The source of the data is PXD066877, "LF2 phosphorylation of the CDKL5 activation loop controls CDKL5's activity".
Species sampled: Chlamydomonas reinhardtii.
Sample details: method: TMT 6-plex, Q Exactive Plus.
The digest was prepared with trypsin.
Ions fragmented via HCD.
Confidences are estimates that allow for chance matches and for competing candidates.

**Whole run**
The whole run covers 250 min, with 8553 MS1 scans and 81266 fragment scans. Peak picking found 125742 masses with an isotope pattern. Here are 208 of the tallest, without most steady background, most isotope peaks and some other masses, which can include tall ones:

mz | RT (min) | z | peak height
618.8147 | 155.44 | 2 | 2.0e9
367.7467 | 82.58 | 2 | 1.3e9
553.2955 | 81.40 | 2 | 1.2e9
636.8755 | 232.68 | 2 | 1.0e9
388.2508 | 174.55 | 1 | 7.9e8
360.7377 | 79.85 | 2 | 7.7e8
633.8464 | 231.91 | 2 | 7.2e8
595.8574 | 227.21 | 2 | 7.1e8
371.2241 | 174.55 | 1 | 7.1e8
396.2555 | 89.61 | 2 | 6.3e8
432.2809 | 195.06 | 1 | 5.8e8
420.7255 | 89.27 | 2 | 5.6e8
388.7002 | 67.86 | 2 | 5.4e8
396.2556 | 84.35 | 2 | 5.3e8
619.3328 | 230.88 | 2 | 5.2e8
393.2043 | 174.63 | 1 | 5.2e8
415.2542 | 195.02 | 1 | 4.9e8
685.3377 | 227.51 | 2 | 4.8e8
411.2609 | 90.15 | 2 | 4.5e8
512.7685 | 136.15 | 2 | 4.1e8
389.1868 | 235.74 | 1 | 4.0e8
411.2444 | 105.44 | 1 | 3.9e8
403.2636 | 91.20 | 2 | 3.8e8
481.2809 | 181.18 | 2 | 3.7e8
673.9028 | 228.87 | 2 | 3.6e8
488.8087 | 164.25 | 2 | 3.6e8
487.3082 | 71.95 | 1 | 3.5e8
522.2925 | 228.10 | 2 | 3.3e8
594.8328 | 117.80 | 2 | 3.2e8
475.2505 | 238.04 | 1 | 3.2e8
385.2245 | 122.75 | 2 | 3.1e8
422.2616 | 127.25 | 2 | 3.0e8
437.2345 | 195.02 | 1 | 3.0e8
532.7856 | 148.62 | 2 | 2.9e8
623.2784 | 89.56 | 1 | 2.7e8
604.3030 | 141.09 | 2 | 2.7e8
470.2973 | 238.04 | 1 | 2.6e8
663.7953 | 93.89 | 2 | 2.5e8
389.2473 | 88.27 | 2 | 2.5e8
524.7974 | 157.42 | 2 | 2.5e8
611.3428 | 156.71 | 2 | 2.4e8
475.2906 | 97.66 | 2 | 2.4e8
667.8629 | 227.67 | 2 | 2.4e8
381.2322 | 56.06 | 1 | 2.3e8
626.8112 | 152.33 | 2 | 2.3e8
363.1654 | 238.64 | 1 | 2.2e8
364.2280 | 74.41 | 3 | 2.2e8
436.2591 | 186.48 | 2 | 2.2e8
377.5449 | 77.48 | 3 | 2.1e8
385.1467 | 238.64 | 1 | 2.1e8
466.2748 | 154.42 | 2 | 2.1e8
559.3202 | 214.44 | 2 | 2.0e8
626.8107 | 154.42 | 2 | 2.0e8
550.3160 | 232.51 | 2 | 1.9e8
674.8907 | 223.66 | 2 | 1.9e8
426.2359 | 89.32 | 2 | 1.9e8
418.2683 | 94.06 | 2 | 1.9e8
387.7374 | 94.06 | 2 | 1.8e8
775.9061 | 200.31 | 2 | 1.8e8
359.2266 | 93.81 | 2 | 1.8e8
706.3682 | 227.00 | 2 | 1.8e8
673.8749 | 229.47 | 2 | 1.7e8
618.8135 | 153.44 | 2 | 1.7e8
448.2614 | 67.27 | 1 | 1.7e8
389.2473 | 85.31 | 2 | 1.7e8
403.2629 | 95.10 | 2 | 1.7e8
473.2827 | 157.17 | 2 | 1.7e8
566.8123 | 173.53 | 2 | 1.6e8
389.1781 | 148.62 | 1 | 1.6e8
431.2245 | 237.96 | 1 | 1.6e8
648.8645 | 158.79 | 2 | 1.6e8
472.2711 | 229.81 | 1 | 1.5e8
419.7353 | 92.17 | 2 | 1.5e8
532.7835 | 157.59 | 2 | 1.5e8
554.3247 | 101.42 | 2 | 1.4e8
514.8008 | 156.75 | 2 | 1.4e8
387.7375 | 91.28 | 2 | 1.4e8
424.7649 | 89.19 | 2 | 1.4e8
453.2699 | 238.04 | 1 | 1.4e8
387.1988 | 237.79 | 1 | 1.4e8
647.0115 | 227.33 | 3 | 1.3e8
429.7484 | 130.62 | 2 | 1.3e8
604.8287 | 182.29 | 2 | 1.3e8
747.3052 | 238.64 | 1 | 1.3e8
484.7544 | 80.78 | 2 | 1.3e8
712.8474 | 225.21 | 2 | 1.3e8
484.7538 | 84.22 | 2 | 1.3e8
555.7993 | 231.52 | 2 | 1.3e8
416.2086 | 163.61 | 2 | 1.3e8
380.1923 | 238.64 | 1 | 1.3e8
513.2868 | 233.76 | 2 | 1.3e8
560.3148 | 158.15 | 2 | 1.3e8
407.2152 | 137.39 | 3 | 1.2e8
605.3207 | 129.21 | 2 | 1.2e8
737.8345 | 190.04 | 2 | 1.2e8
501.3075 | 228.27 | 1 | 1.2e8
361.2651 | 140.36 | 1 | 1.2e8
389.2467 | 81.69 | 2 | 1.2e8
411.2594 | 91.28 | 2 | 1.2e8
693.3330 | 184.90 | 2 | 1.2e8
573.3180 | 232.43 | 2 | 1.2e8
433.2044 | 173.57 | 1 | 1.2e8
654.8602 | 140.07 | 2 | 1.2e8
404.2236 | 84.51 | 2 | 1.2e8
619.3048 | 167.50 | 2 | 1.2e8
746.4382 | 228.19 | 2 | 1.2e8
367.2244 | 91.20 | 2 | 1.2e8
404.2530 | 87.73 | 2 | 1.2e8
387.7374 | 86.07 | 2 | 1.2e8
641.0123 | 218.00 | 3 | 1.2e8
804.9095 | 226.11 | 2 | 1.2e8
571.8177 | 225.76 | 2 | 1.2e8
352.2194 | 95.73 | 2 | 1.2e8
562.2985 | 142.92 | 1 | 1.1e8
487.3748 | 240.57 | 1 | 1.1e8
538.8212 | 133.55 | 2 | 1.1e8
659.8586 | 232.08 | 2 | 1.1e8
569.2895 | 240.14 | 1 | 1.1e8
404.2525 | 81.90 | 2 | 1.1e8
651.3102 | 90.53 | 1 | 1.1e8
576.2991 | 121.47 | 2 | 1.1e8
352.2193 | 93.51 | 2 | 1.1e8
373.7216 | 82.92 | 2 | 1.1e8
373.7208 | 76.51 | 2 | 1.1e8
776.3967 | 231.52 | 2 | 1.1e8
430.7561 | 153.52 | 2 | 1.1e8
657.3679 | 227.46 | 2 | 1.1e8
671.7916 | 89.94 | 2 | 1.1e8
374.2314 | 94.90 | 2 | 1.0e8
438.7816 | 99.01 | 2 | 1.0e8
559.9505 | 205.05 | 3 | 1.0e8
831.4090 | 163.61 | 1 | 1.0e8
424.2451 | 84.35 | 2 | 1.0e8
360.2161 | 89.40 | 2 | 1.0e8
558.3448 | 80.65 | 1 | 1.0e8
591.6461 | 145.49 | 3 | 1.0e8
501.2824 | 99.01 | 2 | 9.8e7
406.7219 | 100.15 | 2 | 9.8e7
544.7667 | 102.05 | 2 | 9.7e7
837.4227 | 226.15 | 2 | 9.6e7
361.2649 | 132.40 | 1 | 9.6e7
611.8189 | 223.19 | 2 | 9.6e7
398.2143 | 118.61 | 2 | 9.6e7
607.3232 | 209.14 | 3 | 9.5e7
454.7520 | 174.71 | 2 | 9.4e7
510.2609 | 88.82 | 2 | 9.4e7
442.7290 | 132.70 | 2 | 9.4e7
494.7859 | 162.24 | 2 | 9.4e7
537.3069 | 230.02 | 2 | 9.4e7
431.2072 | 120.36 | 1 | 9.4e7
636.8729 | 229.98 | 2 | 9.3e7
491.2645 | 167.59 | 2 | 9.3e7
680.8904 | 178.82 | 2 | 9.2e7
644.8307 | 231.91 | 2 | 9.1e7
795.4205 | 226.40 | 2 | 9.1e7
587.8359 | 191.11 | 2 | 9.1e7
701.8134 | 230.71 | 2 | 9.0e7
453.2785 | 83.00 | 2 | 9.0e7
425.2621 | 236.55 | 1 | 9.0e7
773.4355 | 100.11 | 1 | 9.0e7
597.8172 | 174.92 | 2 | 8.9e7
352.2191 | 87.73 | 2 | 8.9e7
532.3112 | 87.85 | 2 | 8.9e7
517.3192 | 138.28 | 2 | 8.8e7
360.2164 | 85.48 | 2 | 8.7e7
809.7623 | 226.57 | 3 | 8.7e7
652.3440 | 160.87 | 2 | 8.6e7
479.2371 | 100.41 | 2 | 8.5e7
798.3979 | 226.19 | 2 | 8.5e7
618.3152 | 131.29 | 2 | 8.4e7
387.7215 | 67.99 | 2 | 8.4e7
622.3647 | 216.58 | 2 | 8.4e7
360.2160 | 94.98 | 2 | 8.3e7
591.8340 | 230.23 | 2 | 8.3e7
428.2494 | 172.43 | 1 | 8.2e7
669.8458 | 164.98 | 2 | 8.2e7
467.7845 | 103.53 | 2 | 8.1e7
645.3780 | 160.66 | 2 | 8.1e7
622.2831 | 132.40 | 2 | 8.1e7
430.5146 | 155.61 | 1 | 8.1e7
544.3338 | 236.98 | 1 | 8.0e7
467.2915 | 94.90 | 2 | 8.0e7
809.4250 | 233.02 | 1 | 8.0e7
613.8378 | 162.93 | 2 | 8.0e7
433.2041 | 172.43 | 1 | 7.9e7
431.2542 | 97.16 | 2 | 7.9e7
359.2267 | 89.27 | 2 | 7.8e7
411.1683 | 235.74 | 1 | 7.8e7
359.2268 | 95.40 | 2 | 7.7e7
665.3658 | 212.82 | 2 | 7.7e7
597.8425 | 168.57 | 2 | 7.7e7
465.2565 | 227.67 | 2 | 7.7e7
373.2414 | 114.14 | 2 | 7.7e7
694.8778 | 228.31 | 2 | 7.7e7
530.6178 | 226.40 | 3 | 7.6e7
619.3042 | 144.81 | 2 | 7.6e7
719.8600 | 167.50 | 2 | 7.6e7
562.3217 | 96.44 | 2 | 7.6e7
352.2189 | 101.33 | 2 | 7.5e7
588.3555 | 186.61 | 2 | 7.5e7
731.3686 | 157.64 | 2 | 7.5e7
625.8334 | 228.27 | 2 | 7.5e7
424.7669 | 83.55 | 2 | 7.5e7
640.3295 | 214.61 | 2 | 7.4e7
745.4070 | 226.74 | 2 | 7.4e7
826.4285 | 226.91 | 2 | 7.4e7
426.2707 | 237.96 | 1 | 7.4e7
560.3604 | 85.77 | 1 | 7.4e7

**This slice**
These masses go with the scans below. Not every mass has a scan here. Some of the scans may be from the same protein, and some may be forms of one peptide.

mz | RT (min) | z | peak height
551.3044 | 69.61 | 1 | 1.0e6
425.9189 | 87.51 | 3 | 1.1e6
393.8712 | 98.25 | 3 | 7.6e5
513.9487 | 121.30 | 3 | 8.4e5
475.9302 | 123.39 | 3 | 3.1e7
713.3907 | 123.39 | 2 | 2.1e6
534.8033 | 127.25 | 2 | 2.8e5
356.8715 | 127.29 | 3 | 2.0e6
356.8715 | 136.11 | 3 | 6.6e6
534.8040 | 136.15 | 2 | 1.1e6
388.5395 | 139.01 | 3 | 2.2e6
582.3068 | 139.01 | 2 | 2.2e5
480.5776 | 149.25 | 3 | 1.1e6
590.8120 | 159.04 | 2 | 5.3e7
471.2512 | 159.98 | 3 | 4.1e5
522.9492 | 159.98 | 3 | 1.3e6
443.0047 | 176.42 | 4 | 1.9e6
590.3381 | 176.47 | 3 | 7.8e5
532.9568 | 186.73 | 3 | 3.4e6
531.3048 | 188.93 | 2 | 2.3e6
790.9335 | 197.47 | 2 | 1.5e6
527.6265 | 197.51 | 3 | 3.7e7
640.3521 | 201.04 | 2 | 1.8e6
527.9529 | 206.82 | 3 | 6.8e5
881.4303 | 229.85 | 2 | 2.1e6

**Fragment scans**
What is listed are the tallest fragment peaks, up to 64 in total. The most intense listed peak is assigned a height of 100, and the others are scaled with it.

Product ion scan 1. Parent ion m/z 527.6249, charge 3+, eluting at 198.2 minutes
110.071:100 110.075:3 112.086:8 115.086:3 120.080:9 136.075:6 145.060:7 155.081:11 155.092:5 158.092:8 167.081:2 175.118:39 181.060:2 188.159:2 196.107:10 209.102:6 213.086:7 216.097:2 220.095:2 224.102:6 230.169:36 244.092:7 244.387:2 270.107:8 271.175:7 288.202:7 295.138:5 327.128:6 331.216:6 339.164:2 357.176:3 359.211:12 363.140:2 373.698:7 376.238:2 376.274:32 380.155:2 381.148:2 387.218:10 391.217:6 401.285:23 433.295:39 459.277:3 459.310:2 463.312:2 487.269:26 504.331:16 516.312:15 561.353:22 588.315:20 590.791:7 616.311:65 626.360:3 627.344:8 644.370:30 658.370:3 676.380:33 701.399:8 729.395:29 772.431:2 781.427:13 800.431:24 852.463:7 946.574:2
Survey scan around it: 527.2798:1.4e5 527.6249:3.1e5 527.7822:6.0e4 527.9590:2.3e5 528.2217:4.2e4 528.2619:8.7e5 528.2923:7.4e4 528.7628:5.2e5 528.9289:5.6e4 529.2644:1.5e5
Fragment ions: 175.118 = y1 | 288.202 = y2 | 401.285 = y3 | 516.312 = y4 | 644.370 = y5 | 781.427 = y6 | 391.217 = y6++ | 852.463 = y7 | 359.211 = b1 | 487.269 = b2 | 616.311 = b3 | 729.395 = b4 | 800.431 = b5 | 590.791 = b8++ | 158.092 = y1-NH3 | 271.175 = y2-NH3 | 626.360 = y5-H2O | 627.344 = y5-NH3 | 331.216 = a1 | 459.277 = a2 | 588.315 = a3 | 701.399 = a4 | 772.431 = a5 | 209.102 = internal AH | 216.097 = internal QD-CO | 244.092 = internal QD | 357.176 = internal QDI | 381.148 = internal HQD | 110.071 = immonium H | 112.086 = immonium R-NH3 | 230.169 = whole tag
Matches:
1. (tmt)-EQELAHQDIIR	99%

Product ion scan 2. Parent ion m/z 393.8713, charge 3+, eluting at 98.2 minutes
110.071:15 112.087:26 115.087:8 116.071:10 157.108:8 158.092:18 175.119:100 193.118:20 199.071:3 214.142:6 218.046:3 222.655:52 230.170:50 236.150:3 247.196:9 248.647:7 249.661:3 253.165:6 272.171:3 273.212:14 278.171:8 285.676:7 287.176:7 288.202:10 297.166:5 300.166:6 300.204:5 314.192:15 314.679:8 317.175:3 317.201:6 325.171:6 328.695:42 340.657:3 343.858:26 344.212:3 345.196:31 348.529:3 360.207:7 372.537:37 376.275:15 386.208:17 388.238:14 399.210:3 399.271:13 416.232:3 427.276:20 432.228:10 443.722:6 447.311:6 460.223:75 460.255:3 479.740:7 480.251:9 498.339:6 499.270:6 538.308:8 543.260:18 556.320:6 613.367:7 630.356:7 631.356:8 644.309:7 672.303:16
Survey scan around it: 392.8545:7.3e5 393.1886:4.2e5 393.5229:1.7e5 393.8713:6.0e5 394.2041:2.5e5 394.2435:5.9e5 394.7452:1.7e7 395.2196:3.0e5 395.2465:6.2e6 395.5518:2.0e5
Fragment ions: 175.119 = y1 | 222.655 = y3++ | 287.176 = y4++ | 345.196 = b1 | 460.223 = b2 | 157.108 = y1-H2O | 158.092 = y1-NH3 | 314.192 = y2-NH3 | 427.276 = y3-NH3 | 214.142 = y3-NH3++ | 556.320 = y4-NH3 | 278.171 = y4-H2O++ | 543.260 = b3-CH4SO | 672.303 = b4-CH4SO | 317.201 = a1 | 432.228 = a2 | 372.537 = p-CH4SO+++ | 112.087 = immonium R-NH3 | 230.170 = whole tag
Matches:
1. (tmt)-DDM(ox)ELRR	98%

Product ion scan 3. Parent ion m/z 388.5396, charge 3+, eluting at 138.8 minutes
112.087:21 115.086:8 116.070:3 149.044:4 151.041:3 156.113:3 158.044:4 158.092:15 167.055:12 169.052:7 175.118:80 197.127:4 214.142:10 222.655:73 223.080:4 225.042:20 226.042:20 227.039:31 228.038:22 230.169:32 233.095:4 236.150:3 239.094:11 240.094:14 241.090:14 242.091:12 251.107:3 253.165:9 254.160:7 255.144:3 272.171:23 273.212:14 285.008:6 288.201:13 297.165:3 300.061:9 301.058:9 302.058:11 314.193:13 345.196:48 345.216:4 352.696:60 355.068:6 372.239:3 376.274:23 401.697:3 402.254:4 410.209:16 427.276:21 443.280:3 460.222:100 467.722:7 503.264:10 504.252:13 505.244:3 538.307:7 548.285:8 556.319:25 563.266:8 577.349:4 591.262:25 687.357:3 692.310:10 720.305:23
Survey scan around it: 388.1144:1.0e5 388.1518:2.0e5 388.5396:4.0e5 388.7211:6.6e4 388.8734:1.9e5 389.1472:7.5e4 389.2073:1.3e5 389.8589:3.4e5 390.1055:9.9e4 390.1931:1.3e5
Against scan 2, the neutral mass is about 16.00 Da lighter. Shared peaks include that scan's b1, b2, y1 and y3++.
Fragment ions: 175.118 = y1 | 222.655 = y3++ | 352.696 = y5++ | 410.209 = y6++ | 345.196 = b1 | 460.222 = b2 | 591.262 = b3 | 720.305 = b4 | 158.092 = y1-NH3 | 314.193 = y2-NH3 | 427.276 = y3-NH3 | 214.142 = y3-NH3++ | 556.319 = y4-NH3 | 687.357 = y5-NH3 | 401.697 = y6-NH3++ | 563.266 = a3 | 692.310 = a4 | 112.087 = immonium R-NH3 | 230.169 = whole tag
Matches:
1. (tmt)-DDMELRR	99%

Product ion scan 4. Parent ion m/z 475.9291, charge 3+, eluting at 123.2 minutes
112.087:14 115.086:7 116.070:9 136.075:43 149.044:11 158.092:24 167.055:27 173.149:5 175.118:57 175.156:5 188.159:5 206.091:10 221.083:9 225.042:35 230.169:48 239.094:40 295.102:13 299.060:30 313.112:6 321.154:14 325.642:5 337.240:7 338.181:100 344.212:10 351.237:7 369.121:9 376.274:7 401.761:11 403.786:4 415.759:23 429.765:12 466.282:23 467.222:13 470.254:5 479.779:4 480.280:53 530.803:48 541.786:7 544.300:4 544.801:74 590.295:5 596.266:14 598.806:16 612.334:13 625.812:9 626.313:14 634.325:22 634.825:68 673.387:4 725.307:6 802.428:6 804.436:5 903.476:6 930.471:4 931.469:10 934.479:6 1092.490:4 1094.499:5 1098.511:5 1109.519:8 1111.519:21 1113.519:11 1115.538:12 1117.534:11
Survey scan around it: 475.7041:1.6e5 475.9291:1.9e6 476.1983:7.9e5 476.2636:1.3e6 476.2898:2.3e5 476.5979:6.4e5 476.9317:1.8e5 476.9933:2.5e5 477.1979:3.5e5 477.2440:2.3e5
Fragment ions: 175.118 = y1 | 338.181 = y2 | 467.222 = y3 | 596.266 = y4 | 725.307 = y5 | 541.786 = y6++ | 344.212 = b1 | 351.237 = b2++ | 415.759 = b3++ | 480.280 = b4++ | 544.801 = b5++ | 158.092 = y1-NH3 | 321.154 = y2-NH3 | 470.254 = p-NH3+++ | 112.087 = immonium R-NH3 | 136.075 = immonium Y | 230.169 = whole tag
Matches:
1. (tmt)-NK(tmt)EEEYR	99%

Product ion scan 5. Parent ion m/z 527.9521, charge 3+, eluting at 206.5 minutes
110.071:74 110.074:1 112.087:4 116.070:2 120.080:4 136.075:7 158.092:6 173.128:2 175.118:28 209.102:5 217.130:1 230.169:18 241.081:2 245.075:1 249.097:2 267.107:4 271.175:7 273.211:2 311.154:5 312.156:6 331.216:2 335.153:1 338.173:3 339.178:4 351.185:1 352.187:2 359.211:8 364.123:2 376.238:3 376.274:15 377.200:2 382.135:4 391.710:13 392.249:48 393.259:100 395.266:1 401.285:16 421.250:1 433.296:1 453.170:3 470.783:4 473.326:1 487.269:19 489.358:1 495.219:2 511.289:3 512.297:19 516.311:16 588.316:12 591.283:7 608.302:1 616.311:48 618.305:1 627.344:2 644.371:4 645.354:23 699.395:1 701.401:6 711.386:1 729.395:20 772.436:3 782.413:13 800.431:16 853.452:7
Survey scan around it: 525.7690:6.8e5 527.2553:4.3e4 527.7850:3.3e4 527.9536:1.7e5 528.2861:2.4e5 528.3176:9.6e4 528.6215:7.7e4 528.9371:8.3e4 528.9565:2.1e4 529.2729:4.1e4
Against scan 1, this peptide measures about 0.98 Da heavier. Shared peaks include that scan's b1, b2, b3, b4, b5, y1, y3 and y4. Shifted by that mass, divided by the ion's charge: scan 1's b8++ to 591.283, y5 to 645.354, y6 to 782.413, y6++ to 391.710, y7 to 853.452.
Fragment ions: 175.118 = y1 | 401.285 = y3 | 516.311 = y4 | 645.354 = y5 | 782.413 = y6 | 391.710 = y6++ | 853.452 = y7 | 359.211 = b1 | 487.269 = b2 | 616.311 = b3 | 729.395 = b4 | 800.431 = b5 | 591.283 = b8++ | 158.092 = y1-NH3 | 271.175 = y2-NH3 | 627.344 = y5-H2O | 711.386 = b4-H2O | 331.216 = a1 | 588.316 = a3 | 701.401 = a4 | 772.436 = a5 | 209.102 = internal AH | 245.075 = internal Q(deam)D | 267.107 = internal HQ(deam) | 382.135 = internal HQ(deam)D | 453.170 = internal AHQ(deam)D | 495.219 = internal HQ(deam)DI | 110.071 = immonium H | 112.087 = immonium R-NH3 | 230.169 = whole tag
Matches:
1. (tmt)-EQELAHQ(deam)DIIR	99%

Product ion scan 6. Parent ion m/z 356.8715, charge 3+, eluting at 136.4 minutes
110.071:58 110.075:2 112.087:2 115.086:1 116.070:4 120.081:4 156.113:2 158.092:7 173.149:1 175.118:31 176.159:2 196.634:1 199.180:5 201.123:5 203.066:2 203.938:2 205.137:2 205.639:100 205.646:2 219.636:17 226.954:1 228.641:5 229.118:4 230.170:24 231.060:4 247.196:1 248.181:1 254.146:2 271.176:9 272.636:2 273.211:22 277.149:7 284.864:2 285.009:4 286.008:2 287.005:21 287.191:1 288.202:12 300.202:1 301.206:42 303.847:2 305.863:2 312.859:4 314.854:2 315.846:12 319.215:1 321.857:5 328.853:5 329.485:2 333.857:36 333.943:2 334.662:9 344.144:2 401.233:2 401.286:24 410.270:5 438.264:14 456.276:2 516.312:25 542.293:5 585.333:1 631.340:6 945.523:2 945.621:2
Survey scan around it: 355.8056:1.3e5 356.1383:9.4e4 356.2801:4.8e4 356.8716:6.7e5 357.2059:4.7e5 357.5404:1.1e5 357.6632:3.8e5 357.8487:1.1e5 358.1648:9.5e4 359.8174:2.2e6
Fragment ions: 175.118 = y1 | 288.202 = y2 | 401.286 = y3 | 516.312 = y4 | 631.340 = y5 | 301.206 = b1 | 438.264 = b2 | 219.636 = b2++ | 277.149 = b3++ | 334.662 = b4++ | 158.092 = y1-NH3 | 271.176 = y2-NH3 | 273.211 = a1 | 410.270 = a2 | 201.123 = internal DL-CO | 203.066 = internal N(deam)D-CO | 229.118 = internal DL | 231.060 = internal N(deam)D | 344.144 = internal N(deam)DL | 110.071 = immonium H | 112.087 = immonium R-NH3 | 230.170 = whole tag
Matches:
1. (tmt)-AHN(deam)DLIR	99%

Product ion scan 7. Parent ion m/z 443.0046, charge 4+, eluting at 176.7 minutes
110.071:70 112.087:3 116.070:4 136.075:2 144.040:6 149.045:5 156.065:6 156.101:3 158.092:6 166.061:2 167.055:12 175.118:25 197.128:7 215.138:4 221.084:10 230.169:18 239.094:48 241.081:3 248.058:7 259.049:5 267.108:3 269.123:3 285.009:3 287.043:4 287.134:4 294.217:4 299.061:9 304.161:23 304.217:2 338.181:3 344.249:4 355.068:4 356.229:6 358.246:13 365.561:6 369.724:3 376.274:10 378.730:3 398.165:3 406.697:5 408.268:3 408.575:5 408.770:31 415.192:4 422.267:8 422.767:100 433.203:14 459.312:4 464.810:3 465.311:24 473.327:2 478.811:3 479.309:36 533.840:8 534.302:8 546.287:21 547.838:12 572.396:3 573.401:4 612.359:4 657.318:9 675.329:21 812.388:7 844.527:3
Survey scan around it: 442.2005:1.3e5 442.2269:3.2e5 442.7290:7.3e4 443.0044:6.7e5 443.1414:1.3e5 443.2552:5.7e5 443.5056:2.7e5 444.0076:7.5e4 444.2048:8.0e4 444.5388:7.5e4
Fragment ions: 175.118 = y1 | 304.161 = y2 | 433.203 = y3 | 546.287 = y4 | 675.329 = y5 | 812.388 = y6 | 406.697 = y6++ | 294.217 = b1++ | 358.246 = b2++ | 844.527 = b3 | 422.767 = b3++ | 479.309 = b4++ | 547.838 = b5++ | 365.561 = b5+++ | 612.359 = b6++ | 408.575 = b6+++ | 158.092 = y1-NH3 | 287.134 = y2-NH3 | 415.192 = y3-H2O | 657.318 = y5-H2O | 267.108 = internal HE | 110.071 = immonium H | 112.087 = immonium R-NH3 | 230.169 = whole tag
Matches:
1. (tmt)-K(tmt)QEIHEIEER	99%

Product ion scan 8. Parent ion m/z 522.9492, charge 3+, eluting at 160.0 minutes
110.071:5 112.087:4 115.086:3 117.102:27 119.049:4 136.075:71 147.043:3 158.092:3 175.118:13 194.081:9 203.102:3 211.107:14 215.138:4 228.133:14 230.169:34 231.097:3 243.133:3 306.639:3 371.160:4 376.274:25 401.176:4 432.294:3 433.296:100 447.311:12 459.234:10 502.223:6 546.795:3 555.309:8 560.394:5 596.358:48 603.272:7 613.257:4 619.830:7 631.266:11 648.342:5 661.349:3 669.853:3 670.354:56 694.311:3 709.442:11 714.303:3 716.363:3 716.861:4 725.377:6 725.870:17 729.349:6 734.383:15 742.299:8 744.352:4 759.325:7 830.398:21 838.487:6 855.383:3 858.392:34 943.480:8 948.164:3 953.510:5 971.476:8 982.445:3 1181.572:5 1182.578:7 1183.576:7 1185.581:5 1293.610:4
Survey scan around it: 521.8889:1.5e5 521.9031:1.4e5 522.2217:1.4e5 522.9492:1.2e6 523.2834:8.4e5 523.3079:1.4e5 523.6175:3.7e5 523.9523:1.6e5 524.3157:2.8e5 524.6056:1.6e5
Fragment ions: 376.274 = y1 | 433.296 = y2 | 596.358 = y3 | 709.442 = y4 | 838.487 = y5 | 953.510 = y6 | 555.309 = y7++ | 619.830 = y8++ | 670.354 = y9++ | 734.383 = y10++ | 228.133 = b2 | 729.349 = b6 | 858.392 = b7 | 971.476 = b8 | 546.795 = y7-NH3++ | 661.349 = y9-H2O++ | 725.377 = y10-H2O++ | 725.870 = y10-NH3++ | 211.107 = b2-NH3 | 830.398 = a7 | 943.480 = a8 | 203.102 = internal TE-CO | 215.138 = internal EL-CO | 231.097 = internal TE | 243.133 = internal EL | 401.176 = internal ERD | 502.223 = internal TERD | 112.087 = immonium R-NH3 | 136.075 = immonium Y | 230.169 = whole tag
Matches:
1. VQTERDELYGK(tmt)	99%

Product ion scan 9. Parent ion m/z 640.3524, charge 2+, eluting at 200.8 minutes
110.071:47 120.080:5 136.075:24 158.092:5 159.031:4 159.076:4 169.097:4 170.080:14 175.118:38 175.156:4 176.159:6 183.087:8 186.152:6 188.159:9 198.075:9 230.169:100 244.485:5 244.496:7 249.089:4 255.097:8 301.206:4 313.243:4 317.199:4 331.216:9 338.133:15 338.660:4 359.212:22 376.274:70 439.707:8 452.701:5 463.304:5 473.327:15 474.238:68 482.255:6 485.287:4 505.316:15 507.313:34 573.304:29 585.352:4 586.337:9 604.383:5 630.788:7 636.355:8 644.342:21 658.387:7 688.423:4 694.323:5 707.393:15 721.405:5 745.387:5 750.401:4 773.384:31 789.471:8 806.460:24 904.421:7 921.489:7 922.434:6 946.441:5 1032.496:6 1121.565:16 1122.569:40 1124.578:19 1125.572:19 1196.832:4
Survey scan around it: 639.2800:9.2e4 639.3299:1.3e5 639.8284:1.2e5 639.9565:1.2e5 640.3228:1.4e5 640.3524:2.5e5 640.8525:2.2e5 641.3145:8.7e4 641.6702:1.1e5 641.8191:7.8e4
Fragment ions: 376.274 = y1 | 507.313 = y2 | 636.355 = y3 | 707.393 = y4 | 806.460 = y5 | 921.489 = y6 | 359.212 = b1 | 474.238 = b2 | 573.304 = b3 | 644.342 = b4 | 773.384 = b5 | 904.421 = b6 | 331.216 = a1 | 745.387 = a5 | 230.169 = whole tag
Matches:
1. (tmt)-EDVAEMK(tmt)	99%

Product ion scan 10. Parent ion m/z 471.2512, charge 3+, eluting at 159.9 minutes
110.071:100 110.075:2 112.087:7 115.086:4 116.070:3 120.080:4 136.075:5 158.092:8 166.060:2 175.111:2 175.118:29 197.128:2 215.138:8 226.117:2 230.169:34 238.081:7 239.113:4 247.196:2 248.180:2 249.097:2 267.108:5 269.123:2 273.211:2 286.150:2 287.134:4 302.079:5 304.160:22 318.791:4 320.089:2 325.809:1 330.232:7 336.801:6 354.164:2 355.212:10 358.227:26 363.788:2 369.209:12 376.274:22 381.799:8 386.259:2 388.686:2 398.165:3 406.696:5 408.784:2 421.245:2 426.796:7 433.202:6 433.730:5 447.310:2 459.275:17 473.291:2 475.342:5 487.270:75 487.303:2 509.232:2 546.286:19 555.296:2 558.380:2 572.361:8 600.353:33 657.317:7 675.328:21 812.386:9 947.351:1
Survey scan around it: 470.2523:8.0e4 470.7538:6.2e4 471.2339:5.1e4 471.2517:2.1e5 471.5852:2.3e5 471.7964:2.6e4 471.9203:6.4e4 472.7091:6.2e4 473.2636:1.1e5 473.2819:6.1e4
Against scan 7, this peptide measures about 357.26 Da lighter. The peaks in common include scan 7's y1, y2, y3, y4, y5, y6 and y6++. Moved by the same mass, divided by the ion's charge: that scan's b3 to 487.270 (b2 here), b5++ to 369.209 (b4++ here), b6++ to 433.730 (b5++ here).
Fragment ions: 175.118 = y1 | 304.160 = y2 | 433.202 = y3 | 546.286 = y4 | 675.328 = y5 | 812.386 = y6 | 406.696 = y6++ | 358.227 = b1 | 487.270 = b2 | 600.353 = b3 | 369.209 = b4++ | 433.730 = b5++ | 158.092 = y1-NH3 | 286.150 = y2-H2O | 287.134 = y2-NH3 | 657.317 = y5-H2O | 330.232 = a1 | 459.275 = a2 | 572.361 = a3 | 239.113 = internal HE-CO | 249.097 = internal HE-H2O | 267.108 = internal HE | 509.232 = internal EIHE | 110.071 = immonium H | 112.087 = immonium R-NH3 | 230.169 = whole tag
Matches:
1. (tmt)-QEIHEIEER	99%

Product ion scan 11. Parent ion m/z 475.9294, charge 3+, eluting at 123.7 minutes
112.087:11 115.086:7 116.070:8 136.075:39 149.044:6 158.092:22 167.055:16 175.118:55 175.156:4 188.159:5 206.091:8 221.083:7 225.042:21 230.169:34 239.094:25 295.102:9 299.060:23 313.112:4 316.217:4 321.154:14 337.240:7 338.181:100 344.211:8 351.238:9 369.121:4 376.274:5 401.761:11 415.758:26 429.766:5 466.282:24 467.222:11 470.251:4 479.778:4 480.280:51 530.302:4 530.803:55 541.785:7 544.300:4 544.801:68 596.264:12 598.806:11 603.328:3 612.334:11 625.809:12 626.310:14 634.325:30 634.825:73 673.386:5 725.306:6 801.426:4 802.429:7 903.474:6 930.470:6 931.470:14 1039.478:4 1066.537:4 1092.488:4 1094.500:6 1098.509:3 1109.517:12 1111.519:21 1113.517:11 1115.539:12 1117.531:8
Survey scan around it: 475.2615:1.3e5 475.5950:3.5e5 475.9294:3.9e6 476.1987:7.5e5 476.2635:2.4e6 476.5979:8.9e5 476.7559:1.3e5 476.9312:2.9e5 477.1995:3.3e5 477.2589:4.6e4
The same precursor as scan 4. Recurring here: scan 4's b4++, b5++, y1, y2, y3, y4, y5 and y6++.
Fragment ions: 175.118 = y1 | 338.181 = y2 | 467.222 = y3 | 596.264 = y4 | 725.306 = y5 | 541.785 = y6++ | 344.211 = b1 | 351.238 = b2++ | 415.758 = b3++ | 480.280 = b4++ | 544.801 = b5++ | 158.092 = y1-NH3 | 321.154 = y2-NH3 | 316.217 = a1 | 470.251 = p-NH3+++ | 112.087 = immonium R-NH3 | 136.075 = immonium Y | 230.169 = whole tag
Matches:
1. (tmt)-NK(tmt)EEEYR	99%

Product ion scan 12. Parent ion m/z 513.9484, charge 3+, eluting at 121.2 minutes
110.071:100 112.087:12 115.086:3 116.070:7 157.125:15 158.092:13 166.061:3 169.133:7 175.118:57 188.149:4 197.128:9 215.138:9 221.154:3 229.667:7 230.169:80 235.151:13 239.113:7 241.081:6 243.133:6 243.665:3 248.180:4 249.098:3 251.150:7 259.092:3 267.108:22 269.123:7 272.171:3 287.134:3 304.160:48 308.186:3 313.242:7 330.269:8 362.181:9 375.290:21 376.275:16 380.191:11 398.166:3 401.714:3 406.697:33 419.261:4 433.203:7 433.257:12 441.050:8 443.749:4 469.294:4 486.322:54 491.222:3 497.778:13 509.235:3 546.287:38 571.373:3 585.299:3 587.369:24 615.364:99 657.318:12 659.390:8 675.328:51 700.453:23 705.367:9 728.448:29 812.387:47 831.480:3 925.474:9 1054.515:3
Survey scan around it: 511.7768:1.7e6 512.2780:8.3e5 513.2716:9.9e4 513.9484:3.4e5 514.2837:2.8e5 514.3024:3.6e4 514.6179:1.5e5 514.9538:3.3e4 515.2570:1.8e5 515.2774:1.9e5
Against scan 7, this peptide measures about 229.17 Da lighter. Shared peaks include scan 7's y1, y2, y3, y4, y5, y6 and y6++. Shifted by that mass, divided by the ion's charge: scan 7's b2++ to 243.665, b3 to 615.364, b3++ to 308.186, b5++ to 433.257, b6++ to 497.778.
Fragment ions: 175.118 = y1 | 304.160 = y2 | 433.203 = y3 | 546.287 = y4 | 675.328 = y5 | 812.387 = y6 | 406.697 = y6++ | 925.474 = y7 | 1054.515 = y8 | 486.322 = b2 | 243.665 = b2++ | 615.364 = b3 | 308.186 = b3++ | 728.448 = b4 | 433.257 = b5++ | 497.778 = b6++ | 158.092 = y1-NH3 | 287.134 = y2-NH3 | 657.318 = y5-H2O | 469.294 = b2-NH3 | 235.151 = b2-NH3++ | 330.269 = a1 | 587.369 = a3 | 700.453 = a4 | 215.138 = internal EI-CO | 239.113 = internal HE-CO | 241.081 = internal EE-H2O | 243.133 = internal EI | 249.098 = internal HE-H2O | 251.150 = internal IH | 259.092 = internal EE | 267.108 = internal HE | 362.181 = internal EIH-H2O | 380.191 = internal EIH | 509.235 = internal EIHE | 110.071 = immonium H | 112.087 = immonium R-NH3 | 230.169 = whole tag
Matches:
1. K(tmt)QEIHEIEER	85%
2. (tmt)-KQEIHEIEER	10%
Same sequence; the site is what is uncertain.

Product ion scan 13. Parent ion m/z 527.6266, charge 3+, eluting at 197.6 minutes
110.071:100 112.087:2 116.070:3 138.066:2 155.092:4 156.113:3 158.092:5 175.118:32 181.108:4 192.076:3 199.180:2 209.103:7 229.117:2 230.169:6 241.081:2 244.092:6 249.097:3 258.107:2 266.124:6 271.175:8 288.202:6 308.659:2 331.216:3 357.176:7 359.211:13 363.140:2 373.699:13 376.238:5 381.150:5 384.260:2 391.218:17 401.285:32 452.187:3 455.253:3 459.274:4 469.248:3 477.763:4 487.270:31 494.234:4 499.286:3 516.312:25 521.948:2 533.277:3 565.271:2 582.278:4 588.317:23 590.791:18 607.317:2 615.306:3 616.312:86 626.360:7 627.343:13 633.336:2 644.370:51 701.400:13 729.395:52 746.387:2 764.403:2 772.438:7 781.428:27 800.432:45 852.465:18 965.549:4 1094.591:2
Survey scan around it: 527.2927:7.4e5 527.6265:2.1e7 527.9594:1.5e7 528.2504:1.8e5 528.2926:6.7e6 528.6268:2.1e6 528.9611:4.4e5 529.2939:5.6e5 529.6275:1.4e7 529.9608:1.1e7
The same precursor as scan 1. Recurring here: that scan's y1, y2, y3, y4, y5, y6, y6++ and y7.
Fragment ions: 175.118 = y1 | 288.202 = y2 | 401.285 = y3 | 516.312 = y4 | 644.370 = y5 | 781.428 = y6 | 391.218 = y6++ | 852.465 = y7 | 965.549 = y8 | 1094.591 = y9 | 359.211 = b1 | 487.270 = b2 | 616.312 = b3 | 729.395 = b4 | 800.432 = b5 | 469.248 = b6++ | 533.277 = b7++ | 590.791 = b8++ | 158.092 = y1-NH3 | 271.175 = y2-NH3 | 384.260 = y3-NH3 | 499.286 = y4-NH3 | 626.360 = y5-H2O | 627.343 = y5-NH3 | 764.403 = y6-NH3 | 582.278 = b8-NH3++ | 331.216 = a1 | 459.274 = a2 | 588.317 = a3 | 701.400 = a4 | 772.438 = a5 | 521.948 = p-NH3+++ | 181.108 = internal AH-CO | 209.103 = internal AH | 229.117 = internal DI | 244.092 = internal QD | 258.107 = internal QE | 266.124 = internal HQ | 357.176 = internal QDI | 381.150 = internal HQD | 452.187 = internal AHQD | 494.234 = internal HQDI | 110.071 = immonium H | 112.087 = immonium R-NH3 | 230.169 = whole tag
Matches:
1. (tmt)-EQELAHQDIIR	99%

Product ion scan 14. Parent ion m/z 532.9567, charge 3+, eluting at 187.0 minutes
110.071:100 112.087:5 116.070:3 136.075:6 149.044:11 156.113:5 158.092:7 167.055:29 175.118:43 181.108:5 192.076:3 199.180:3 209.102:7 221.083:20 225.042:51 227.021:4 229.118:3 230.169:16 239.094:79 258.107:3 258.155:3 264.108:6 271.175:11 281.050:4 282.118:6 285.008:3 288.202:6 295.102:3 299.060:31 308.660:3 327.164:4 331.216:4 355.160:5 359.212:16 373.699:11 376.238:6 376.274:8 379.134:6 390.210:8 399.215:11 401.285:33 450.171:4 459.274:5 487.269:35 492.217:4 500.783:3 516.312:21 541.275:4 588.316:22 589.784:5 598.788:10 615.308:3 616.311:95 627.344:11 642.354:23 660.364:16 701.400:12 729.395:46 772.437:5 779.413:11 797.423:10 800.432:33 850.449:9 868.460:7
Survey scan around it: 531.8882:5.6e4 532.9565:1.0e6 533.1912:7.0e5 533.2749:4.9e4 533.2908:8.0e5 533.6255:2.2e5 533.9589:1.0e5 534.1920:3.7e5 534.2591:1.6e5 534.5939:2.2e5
Fragment ions: 175.118 = y1 | 288.202 = y2 | 401.285 = y3 | 516.312 = y4 | 797.423 = y6 | 399.215 = y6++ | 868.460 = y7 | 359.212 = b1 | 487.269 = b2 | 616.311 = b3 | 729.395 = b4 | 800.432 = b5 | 541.275 = b7++ | 598.788 = b8++ | 158.092 = y1-NH3 | 271.175 = y2-NH3 | 627.344 = y5-NH3 | 779.413 = y6-H2O | 390.210 = y6-H2O++ | 850.449 = y7-H2O | 589.784 = b8-H2O++ | 331.216 = a1 | 459.274 = a2 | 588.316 = a3 | 701.400 = a4 | 772.437 = a5 | 229.118 = internal DI | 258.107 = internal QE | 282.118 = internal H(ox)Q | 110.071 = immonium H | 112.087 = immonium R-NH3 | 230.169 = whole tag
Matches:
1. (tmt)-EQELAH(ox)QDIIR	30%

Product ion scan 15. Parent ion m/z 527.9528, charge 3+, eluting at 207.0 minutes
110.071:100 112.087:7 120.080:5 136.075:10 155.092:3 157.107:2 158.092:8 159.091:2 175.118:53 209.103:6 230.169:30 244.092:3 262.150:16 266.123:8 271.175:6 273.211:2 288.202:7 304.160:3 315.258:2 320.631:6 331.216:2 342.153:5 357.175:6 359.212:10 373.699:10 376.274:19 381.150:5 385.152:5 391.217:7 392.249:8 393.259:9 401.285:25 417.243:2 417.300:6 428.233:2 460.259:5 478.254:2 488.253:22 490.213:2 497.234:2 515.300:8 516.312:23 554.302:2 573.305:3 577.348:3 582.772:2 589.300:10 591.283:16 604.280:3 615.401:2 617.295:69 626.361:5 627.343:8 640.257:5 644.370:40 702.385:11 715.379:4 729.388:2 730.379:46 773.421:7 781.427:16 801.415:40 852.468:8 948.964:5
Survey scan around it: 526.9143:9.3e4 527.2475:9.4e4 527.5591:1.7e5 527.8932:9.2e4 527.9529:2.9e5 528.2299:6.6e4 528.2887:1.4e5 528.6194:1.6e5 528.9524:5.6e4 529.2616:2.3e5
Same precursor as scan 5. A modification may sit on another residue here, which would move the fragments between the two sites. Shared peaks include scan 5's b1, b8++, y1, y3 and y4.
Fragment ions: 175.118 = y1 | 288.202 = y2 | 401.285 = y3 | 516.312 = y4 | 644.370 = y5 | 781.427 = y6 | 391.217 = y6++ | 852.468 = y7 | 359.212 = b1 | 488.253 = b2 | 617.295 = b3 | 730.379 = b4 | 801.415 = b5 | 591.283 = b8++ | 157.107 = y1-H2O | 158.092 = y1-NH3 | 271.175 = y2-NH3 | 626.361 = y5-H2O | 627.343 = y5-NH3 | 582.772 = b8-NH3++ | 331.216 = a1 | 460.259 = a2 | 589.300 = a3 | 702.385 = a4 | 773.421 = a5 | 209.103 = internal AH | 244.092 = internal QD | 266.123 = internal HQ | 357.175 = internal QDI | 381.150 = internal HQD | 110.071 = immonium H | 112.087 = immonium R-NH3 | 230.169 = whole tag
Matches:
1. (tmt)-EQ(deam)ELAHQDIIR	99%

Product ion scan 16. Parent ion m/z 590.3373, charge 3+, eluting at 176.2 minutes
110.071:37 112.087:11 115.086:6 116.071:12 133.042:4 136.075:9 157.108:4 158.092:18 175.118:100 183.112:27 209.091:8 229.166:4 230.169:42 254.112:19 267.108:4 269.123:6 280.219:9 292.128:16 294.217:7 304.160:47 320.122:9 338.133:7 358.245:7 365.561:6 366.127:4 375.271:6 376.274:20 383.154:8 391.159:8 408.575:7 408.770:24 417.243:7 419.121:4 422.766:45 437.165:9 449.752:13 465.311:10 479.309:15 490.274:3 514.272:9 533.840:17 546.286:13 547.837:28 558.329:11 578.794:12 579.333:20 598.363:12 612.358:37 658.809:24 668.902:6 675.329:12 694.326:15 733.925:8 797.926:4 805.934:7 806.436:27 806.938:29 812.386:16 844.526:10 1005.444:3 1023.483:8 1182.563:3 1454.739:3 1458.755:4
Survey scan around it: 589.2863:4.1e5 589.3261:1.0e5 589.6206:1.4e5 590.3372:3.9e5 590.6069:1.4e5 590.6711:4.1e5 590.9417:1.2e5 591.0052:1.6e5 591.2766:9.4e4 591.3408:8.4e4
The same neutral mass as scan 7, at another charge. Recurring here: that scan's b4++, b5++, b6++, y1, y2, y4, y5 and y6.
Fragment ions: 175.118 = y1 | 304.160 = y2 | 546.286 = y4 | 675.329 = y5 | 812.386 = y6 | 1182.563 = y9 | 294.217 = b1++ | 358.245 = b2++ | 844.526 = b3 | 422.766 = b3++ | 479.309 = b4++ | 547.837 = b5++ | 612.358 = b6++ | 668.902 = b7++ | 157.108 = y1-H2O | 158.092 = y1-NH3 | 267.108 = internal HE | 110.071 = immonium H | 112.087 = immonium R-NH3 | 230.169 = whole tag
Matches:
1. (tmt)-K(tmt)QEIHEIEER	99%

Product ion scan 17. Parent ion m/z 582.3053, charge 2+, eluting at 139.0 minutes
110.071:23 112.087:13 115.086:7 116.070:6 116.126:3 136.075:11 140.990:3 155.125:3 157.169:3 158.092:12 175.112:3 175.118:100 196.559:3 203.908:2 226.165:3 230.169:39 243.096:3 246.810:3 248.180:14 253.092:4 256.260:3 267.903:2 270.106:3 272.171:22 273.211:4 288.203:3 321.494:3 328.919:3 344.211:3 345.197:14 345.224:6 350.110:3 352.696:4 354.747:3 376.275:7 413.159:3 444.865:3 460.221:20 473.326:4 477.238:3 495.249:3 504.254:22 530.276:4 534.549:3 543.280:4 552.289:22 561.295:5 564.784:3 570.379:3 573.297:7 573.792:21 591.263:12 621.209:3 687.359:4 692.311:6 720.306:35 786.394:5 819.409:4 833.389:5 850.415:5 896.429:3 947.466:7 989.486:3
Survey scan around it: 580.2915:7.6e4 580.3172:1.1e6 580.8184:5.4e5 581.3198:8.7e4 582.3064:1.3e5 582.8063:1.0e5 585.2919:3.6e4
The same neutral mass as scan 3, at another charge and at about the same time. Recurring here: that scan's b1, b2, b3, b4, y1 and y5++.
Fragment ions: 175.118 = y1 | 352.696 = y5++ | 819.409 = y6 | 345.197 = b1 | 460.221 = b2 | 591.263 = b3 | 720.306 = b4 | 833.389 = b5 | 989.486 = b6 | 495.249 = b6++ | 158.092 = y1-NH3 | 687.359 = y5-NH3 | 692.311 = a4 | 573.297 = p-H2O++ | 573.792 = p-NH3++ | 530.276 = internal MELR | 112.087 = immonium R-NH3 | 230.169 = whole tag
Matches:
1. (tmt)-DDMELRR	95%

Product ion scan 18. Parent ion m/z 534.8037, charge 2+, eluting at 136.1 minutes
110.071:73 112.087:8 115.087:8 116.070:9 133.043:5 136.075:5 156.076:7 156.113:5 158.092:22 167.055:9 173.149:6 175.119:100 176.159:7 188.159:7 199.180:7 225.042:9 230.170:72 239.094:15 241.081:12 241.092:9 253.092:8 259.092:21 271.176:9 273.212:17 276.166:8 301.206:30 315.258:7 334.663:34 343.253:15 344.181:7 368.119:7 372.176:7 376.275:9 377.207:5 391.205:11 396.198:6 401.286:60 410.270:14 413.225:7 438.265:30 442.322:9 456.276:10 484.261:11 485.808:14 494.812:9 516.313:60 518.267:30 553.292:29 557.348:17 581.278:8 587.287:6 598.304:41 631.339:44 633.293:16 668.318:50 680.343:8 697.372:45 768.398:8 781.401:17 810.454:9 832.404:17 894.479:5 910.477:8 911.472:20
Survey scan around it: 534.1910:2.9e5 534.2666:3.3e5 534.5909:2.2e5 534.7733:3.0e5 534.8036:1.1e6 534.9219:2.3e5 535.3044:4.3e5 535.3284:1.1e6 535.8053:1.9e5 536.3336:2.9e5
Same neutral mass as scan 6, in a different charge state and at about the same time. Recurring here: scan 6's b1, b2, b4++, y1, y3, y4 and y5.
Fragment ions: 175.119 = y1 | 401.286 = y3 | 516.313 = y4 | 631.339 = y5 | 768.398 = y6 | 301.206 = b1 | 438.265 = b2 | 553.292 = b3 | 668.318 = b4 | 334.663 = b4++ | 781.401 = b5 | 391.205 = b5++ | 894.479 = b6 | 158.092 = y1-NH3 | 271.176 = y2-NH3 | 273.212 = a1 | 410.270 = a2 | 253.092 = internal HN(deam) | 368.119 = internal HN(deam)D | 110.071 = immonium H | 112.087 = immonium R-NH3 | 230.170 = whole tag
Matches:
1. (tmt)-AHN(deam)DLIR	99%

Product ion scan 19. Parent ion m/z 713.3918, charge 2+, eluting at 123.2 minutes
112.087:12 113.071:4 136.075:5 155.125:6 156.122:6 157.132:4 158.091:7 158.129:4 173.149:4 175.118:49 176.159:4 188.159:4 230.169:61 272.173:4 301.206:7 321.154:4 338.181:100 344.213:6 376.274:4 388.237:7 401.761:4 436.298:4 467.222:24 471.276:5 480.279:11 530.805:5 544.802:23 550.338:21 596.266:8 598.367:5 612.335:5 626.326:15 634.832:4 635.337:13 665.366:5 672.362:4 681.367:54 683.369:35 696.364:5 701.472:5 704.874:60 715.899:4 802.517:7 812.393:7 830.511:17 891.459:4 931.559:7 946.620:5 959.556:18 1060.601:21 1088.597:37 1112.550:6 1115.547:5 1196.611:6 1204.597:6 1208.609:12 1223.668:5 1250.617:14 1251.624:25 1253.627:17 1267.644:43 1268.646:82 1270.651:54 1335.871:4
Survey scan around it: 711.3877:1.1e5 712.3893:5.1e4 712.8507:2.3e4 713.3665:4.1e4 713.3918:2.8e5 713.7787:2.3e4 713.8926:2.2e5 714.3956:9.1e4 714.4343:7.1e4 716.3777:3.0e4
Same neutral mass as scan 11, in a different charge state and at about the same time. Shared peaks include that scan's b1, b4++, b5++, y1, y2, y3 and y4.
Fragment ions: 175.118 = y1 | 338.181 = y2 | 467.222 = y3 | 596.266 = y4 | 344.213 = b1 | 701.472 = b2 | 830.511 = b3 | 959.556 = b4 | 480.279 = b4++ | 1088.597 = b5 | 544.802 = b5++ | 626.326 = b6++ | 158.091 = y1-NH3 | 321.154 = y2-NH3 | 471.276 = b4-H2O++ | 802.517 = a3 | 931.559 = a4 | 1060.601 = a5 | 704.874 = p-NH3++ | 112.087 = immonium R-NH3 | 136.075 = immonium Y | 230.169 = whole tag
Matches:
1. (tmt)-NK(tmt)EEEYR	99%

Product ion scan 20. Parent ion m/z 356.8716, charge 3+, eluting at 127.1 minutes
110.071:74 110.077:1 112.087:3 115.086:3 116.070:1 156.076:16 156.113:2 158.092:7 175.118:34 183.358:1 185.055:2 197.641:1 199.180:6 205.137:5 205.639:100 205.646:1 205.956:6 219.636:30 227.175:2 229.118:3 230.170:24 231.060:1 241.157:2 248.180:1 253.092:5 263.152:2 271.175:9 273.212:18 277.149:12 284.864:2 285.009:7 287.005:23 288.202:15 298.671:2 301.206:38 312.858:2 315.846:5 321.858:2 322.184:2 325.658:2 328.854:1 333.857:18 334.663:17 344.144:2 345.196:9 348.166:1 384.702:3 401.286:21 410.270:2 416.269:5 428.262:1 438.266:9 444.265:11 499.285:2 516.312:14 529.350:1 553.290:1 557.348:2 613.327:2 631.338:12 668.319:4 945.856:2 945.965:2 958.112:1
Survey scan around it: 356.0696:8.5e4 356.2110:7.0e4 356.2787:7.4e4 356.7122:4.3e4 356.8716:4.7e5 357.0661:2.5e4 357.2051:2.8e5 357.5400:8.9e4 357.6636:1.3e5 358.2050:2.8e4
The same neutral mass as scan 18, at another charge, but 9 min earlier. Shared peaks include scan 18's b2, b3, b4, b4++, y1, y3, y4 and y5.
Fragment ions: 175.118 = y1 | 288.202 = y2 | 401.286 = y3 | 516.312 = y4 | 631.338 = y5 | 384.702 = y6++ | 301.206 = b1 | 438.266 = b2 | 219.636 = b2++ | 553.290 = b3 | 277.149 = b3++ | 668.319 = b4 | 334.663 = b4++ | 158.092 = y1-NH3 | 271.175 = y2-NH3 | 499.285 = y4-NH3 | 613.327 = y5-H2O | 325.658 = b4-H2O++ | 273.212 = a1 | 410.270 = a2 | 199.180 = internal LI-CO | 227.175 = internal LI | 229.118 = internal DL | 231.060 = internal N(deam)D | 253.092 = internal HN(deam) | 344.144 = internal N(deam)DL | 110.071 = immonium H | 112.087 = immonium R-NH3 | 230.170 = whole tag
Matches:
1. (tmt)-AHN(deam)DLIR	99%

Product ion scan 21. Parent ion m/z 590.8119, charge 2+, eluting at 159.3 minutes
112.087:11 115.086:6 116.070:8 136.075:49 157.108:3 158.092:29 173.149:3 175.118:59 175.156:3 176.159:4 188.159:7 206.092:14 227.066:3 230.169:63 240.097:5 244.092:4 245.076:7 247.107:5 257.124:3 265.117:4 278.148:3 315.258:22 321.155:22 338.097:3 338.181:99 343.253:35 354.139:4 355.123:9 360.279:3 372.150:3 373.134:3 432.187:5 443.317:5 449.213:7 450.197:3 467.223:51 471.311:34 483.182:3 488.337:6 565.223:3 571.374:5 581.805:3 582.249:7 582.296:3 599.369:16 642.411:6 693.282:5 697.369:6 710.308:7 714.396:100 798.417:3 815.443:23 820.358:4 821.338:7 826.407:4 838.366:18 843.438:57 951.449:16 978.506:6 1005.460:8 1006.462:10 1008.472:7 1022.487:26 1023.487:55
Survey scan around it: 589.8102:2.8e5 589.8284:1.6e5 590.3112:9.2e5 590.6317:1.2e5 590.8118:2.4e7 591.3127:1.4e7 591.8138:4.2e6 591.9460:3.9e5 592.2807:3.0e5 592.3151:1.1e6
Fragment ions: 175.118 = y1 | 338.181 = y2 | 467.223 = y3 | 582.249 = y4 | 710.308 = y5 | 838.366 = y6 | 343.253 = b1 | 471.311 = b2 | 599.369 = b3 | 714.396 = b4 | 843.438 = b5 | 157.108 = y1-H2O | 158.092 = y1-NH3 | 321.155 = y2-NH3 | 449.213 = y3-H2O | 450.197 = y3-NH3 | 565.223 = y4-NH3 | 693.282 = y5-NH3 | 820.358 = y6-H2O | 821.338 = y6-NH3 | 697.369 = b4-NH3 | 826.407 = b5-NH3 | 315.258 = a1 | 443.317 = a2 | 571.374 = a3 | 815.443 = a5 | 581.805 = p-H2O++ | 582.296 = p-NH3++ | 227.066 = internal DE-H2O | 244.092 = internal QD | 245.076 = internal DE | 257.124 = internal QQ | 355.123 = internal QDE-H2O | 372.150 = internal QQD | 373.134 = internal QDE | 112.087 = immonium R-NH3 | 136.075 = immonium Y | 230.169 = whole tag
Matches:
1. (tmt)-LQQDEYR	99%

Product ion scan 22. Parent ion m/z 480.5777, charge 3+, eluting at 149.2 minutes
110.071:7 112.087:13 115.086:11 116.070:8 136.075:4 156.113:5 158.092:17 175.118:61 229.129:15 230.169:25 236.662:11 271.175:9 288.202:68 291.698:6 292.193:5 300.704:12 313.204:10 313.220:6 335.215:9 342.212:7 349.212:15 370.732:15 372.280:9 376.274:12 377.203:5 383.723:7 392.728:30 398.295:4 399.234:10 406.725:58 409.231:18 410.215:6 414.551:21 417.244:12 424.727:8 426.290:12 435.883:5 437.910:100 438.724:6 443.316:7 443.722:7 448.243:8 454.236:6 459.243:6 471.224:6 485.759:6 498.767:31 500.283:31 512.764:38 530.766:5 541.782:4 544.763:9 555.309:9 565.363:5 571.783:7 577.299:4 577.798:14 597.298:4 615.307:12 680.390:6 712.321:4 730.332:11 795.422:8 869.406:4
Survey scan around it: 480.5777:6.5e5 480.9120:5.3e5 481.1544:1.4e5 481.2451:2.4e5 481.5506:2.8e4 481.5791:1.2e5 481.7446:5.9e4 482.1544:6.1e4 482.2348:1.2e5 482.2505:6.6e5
Fragment ions: 175.118 = y1 | 288.202 = y2 | 417.244 = y3 | 377.203 = b1 | 438.724 = b5++ | 158.092 = y1-NH3 | 271.175 = y2-NH3 | 399.234 = y3-H2O | 500.283 = y4-CH4SO | 615.307 = y5-CH4SO | 730.332 = y6-CH4SO | 426.290 = b2-CH4SO | 349.212 = a1 | 459.243 = p-CH4SO+++ | 112.087 = immonium R-NH3 | 230.169 = whole tag
Matches:
1. (tmt)-M(ox)LRDDM(ox)ELR	65%

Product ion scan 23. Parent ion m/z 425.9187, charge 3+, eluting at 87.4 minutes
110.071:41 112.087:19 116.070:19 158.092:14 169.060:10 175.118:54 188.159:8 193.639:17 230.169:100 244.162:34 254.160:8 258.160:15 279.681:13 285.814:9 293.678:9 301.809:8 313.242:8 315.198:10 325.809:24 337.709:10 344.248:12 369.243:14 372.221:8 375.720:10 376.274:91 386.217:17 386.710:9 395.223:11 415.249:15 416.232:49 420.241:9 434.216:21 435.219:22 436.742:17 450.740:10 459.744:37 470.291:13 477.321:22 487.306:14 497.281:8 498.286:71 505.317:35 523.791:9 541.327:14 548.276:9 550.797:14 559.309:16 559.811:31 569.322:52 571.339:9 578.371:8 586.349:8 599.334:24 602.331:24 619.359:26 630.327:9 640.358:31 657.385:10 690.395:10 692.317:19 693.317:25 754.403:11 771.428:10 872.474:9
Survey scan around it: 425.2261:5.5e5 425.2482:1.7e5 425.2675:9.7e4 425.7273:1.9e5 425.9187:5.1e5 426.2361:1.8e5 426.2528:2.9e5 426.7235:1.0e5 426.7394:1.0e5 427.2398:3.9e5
Fragment ions: 376.274 = y1 | 505.317 = y2 | 619.359 = y3 | 690.395 = y4 | 193.639 = b1++ | 258.160 = b2++ | 586.349 = b3 | 293.678 = b3++ | 657.385 = b4 | 771.428 = b5 | 386.217 = b5++ | 450.740 = b6++ | 487.306 = y2-H2O | 602.331 = y3-NH3 | 498.286 = b2-NH3 | 569.322 = b3-NH3 | 640.358 = b4-NH3 | 754.403 = b5-NH3 | 420.241 = p-NH3+++ | 112.087 = immonium R-NH3 | 230.169 = whole tag
Matches:
1. (tmt)-REAANEK(tmt)	99%

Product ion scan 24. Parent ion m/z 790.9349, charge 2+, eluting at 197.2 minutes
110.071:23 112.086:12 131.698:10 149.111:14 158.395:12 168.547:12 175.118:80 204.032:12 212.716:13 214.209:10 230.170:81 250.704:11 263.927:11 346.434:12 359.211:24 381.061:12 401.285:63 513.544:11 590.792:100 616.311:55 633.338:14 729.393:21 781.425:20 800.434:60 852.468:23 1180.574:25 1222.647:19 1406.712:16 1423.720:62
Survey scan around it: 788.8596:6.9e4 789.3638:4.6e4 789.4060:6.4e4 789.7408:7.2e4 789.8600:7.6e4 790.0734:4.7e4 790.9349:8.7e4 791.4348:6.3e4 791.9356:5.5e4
Same neutral mass as scan 1, in a different charge state. Recurring here: that scan's b3, b4, b5, b8++, y1, y3, y6 and y7.
Fragment ions: 175.118 = y1 | 401.285 = y3 | 781.425 = y6 | 852.468 = y7 | 1222.647 = y10 | 359.211 = b1 | 616.311 = b3 | 729.393 = b4 | 800.434 = b5 | 1180.574 = b8 | 590.792 = b8++ | 110.071 = immonium H | 112.086 = immonium R-NH3 | 230.170 = whole tag
Matches:
1. (tmt)-EQELAHQDIIR	99%

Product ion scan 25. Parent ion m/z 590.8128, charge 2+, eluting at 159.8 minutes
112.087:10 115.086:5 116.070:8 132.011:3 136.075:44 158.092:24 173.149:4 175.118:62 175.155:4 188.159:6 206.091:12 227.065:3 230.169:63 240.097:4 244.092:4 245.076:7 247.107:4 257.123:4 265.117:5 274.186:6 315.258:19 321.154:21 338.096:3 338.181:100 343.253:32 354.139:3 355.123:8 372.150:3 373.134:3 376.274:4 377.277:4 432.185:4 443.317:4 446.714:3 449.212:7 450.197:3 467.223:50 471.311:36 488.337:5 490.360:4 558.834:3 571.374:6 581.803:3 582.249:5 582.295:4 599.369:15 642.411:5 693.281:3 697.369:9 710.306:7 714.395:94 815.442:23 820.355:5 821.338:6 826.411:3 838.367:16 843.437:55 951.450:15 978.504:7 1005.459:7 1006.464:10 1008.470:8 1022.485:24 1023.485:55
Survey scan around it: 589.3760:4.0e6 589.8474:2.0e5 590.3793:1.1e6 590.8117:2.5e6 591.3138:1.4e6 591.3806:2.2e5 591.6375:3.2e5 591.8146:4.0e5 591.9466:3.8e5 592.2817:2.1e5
Same precursor as scan 21. Shared peaks include that scan's b4, b5, y1, y2, y3, y4, y5 and y6.
Fragment ions: 175.118 = y1 | 338.181 = y2 | 467.223 = y3 | 582.249 = y4 | 710.306 = y5 | 838.367 = y6 | 343.253 = b1 | 471.311 = b2 | 599.369 = b3 | 714.395 = b4 | 843.437 = b5 | 158.092 = y1-NH3 | 321.154 = y2-NH3 | 449.212 = y3-H2O | 450.197 = y3-NH3 | 693.281 = y5-NH3 | 820.355 = y6-H2O | 821.338 = y6-NH3 | 697.369 = b4-NH3 | 826.411 = b5-NH3 | 315.258 = a1 | 443.317 = a2 | 571.374 = a3 | 815.442 = a5 | 581.803 = p-H2O++ | 582.295 = p-NH3++ | 227.065 = internal DE-H2O | 244.092 = internal QD | 245.076 = internal DE | 257.123 = internal QQ | 355.123 = internal QDE-H2O | 372.150 = internal QQD | 373.134 = internal QDE | 112.087 = immonium R-NH3 | 136.075 = immonium Y | 230.169 = whole tag
Matches:
1. (tmt)-LQQDEYR	99%

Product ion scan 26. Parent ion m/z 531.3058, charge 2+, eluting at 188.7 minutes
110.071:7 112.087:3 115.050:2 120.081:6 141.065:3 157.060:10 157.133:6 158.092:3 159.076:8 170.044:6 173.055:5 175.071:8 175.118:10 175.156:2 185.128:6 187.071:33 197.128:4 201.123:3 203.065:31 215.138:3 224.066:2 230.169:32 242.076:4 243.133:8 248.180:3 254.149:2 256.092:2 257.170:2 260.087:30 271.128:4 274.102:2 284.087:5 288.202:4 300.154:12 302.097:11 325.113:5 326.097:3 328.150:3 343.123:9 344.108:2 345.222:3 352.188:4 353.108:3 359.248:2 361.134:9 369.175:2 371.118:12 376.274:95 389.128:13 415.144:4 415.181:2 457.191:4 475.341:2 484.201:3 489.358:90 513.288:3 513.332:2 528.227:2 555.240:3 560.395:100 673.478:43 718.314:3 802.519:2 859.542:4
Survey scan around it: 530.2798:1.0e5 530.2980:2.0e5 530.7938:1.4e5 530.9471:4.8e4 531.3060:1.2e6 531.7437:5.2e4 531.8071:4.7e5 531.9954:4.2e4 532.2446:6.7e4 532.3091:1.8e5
Fragment ions: 376.274 = y1 | 489.358 = y2 | 560.395 = y3 | 673.478 = y4 | 802.519 = y5 | 859.542 = y6 | 203.065 = b2 | 260.087 = b3 | 389.128 = b4 | 359.248 = y1-NH3 | 242.076 = b3-H2O | 371.118 = b4-H2O | 484.201 = b5-H2O | 555.240 = b6-H2O | 175.071 = a2 | 361.134 = a4 | 157.133 = internal LA-CO | 159.076 = internal GE-CO | 173.055 = internal DG | 185.128 = internal LA | 187.071 = internal GE | 215.138 = internal EL-CO | 243.133 = internal EL | 284.087 = internal DGE-H2O | 300.154 = internal GEL | 302.097 = internal DGE | 415.181 = internal DGEL | 230.169 = whole tag
Matches:
1. SDGELALK(tmt)	99%

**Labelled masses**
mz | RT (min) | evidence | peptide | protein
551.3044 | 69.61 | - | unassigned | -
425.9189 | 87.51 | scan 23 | (tmt)-REAANEK(tmt) | DRC4
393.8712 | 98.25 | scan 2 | (tmt)-DDM(ox)ELRR | DRC4
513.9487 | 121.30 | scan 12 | K(tmt)QEIHEIEER (site uncertain) | DRC4
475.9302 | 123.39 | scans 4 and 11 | (tmt)-NK(tmt)EEEYR | DRC4
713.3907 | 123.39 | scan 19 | (tmt)-NK(tmt)EEEYR | DRC4
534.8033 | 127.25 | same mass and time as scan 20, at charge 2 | (tmt)-AHN(deam)DLIR | DRC4
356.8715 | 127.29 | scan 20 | (tmt)-AHN(deam)DLIR | DRC4
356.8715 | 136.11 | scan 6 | (tmt)-AHN(deam)DLIR | DRC4
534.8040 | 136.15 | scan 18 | (tmt)-AHN(deam)DLIR | DRC4
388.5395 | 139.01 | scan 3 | (tmt)-DDMELRR | DRC4
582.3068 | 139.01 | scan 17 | (tmt)-DDMELRR | DRC4
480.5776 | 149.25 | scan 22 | (tmt)-M(ox)LRDDM(ox)ELR (uncertain) | DRC4, if the peptide is right
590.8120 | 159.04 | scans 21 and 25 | (tmt)-LQQDEYR | DRC4
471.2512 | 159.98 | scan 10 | (tmt)-QEIHEIEER | DRC4
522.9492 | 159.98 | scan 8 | VQTERDELYGK(tmt) | DRC4
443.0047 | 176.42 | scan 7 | (tmt)-K(tmt)QEIHEIEER | DRC4
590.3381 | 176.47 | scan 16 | (tmt)-K(tmt)QEIHEIEER | DRC4
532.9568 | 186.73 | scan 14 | (tmt)-EQELAH(ox)QDIIR (only a guess) | DRC4, if the peptide is right
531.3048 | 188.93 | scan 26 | SDGELALK(tmt) | DRC4
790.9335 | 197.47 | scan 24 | (tmt)-EQELAHQDIIR | DRC4
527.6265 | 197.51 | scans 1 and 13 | (tmt)-EQELAHQDIIR | DRC4
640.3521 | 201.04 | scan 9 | (tmt)-EDVAEMK(tmt) | DRC4
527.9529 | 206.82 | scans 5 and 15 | (tmt)-EQ(deam)ELAHQDIIR | DRC4
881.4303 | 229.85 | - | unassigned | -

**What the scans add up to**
- Scans 1, 2, 3, 4, 5, 6, 7, 8, 9, 10, 11, 12, 13, 15, 16, 17, 18, 19, 20, 21, 23, 24, 25 and 26: 11 peptides of Dynein regulatory complex subunit 4 (DRC4, Q7XJ96). These scans cover residues 42-48, 117-131, 150-160, 197-213, 252-258, 260-266, 337-347 and 429-435 of its 471 residues. Scans 14 and 22 may belong here too.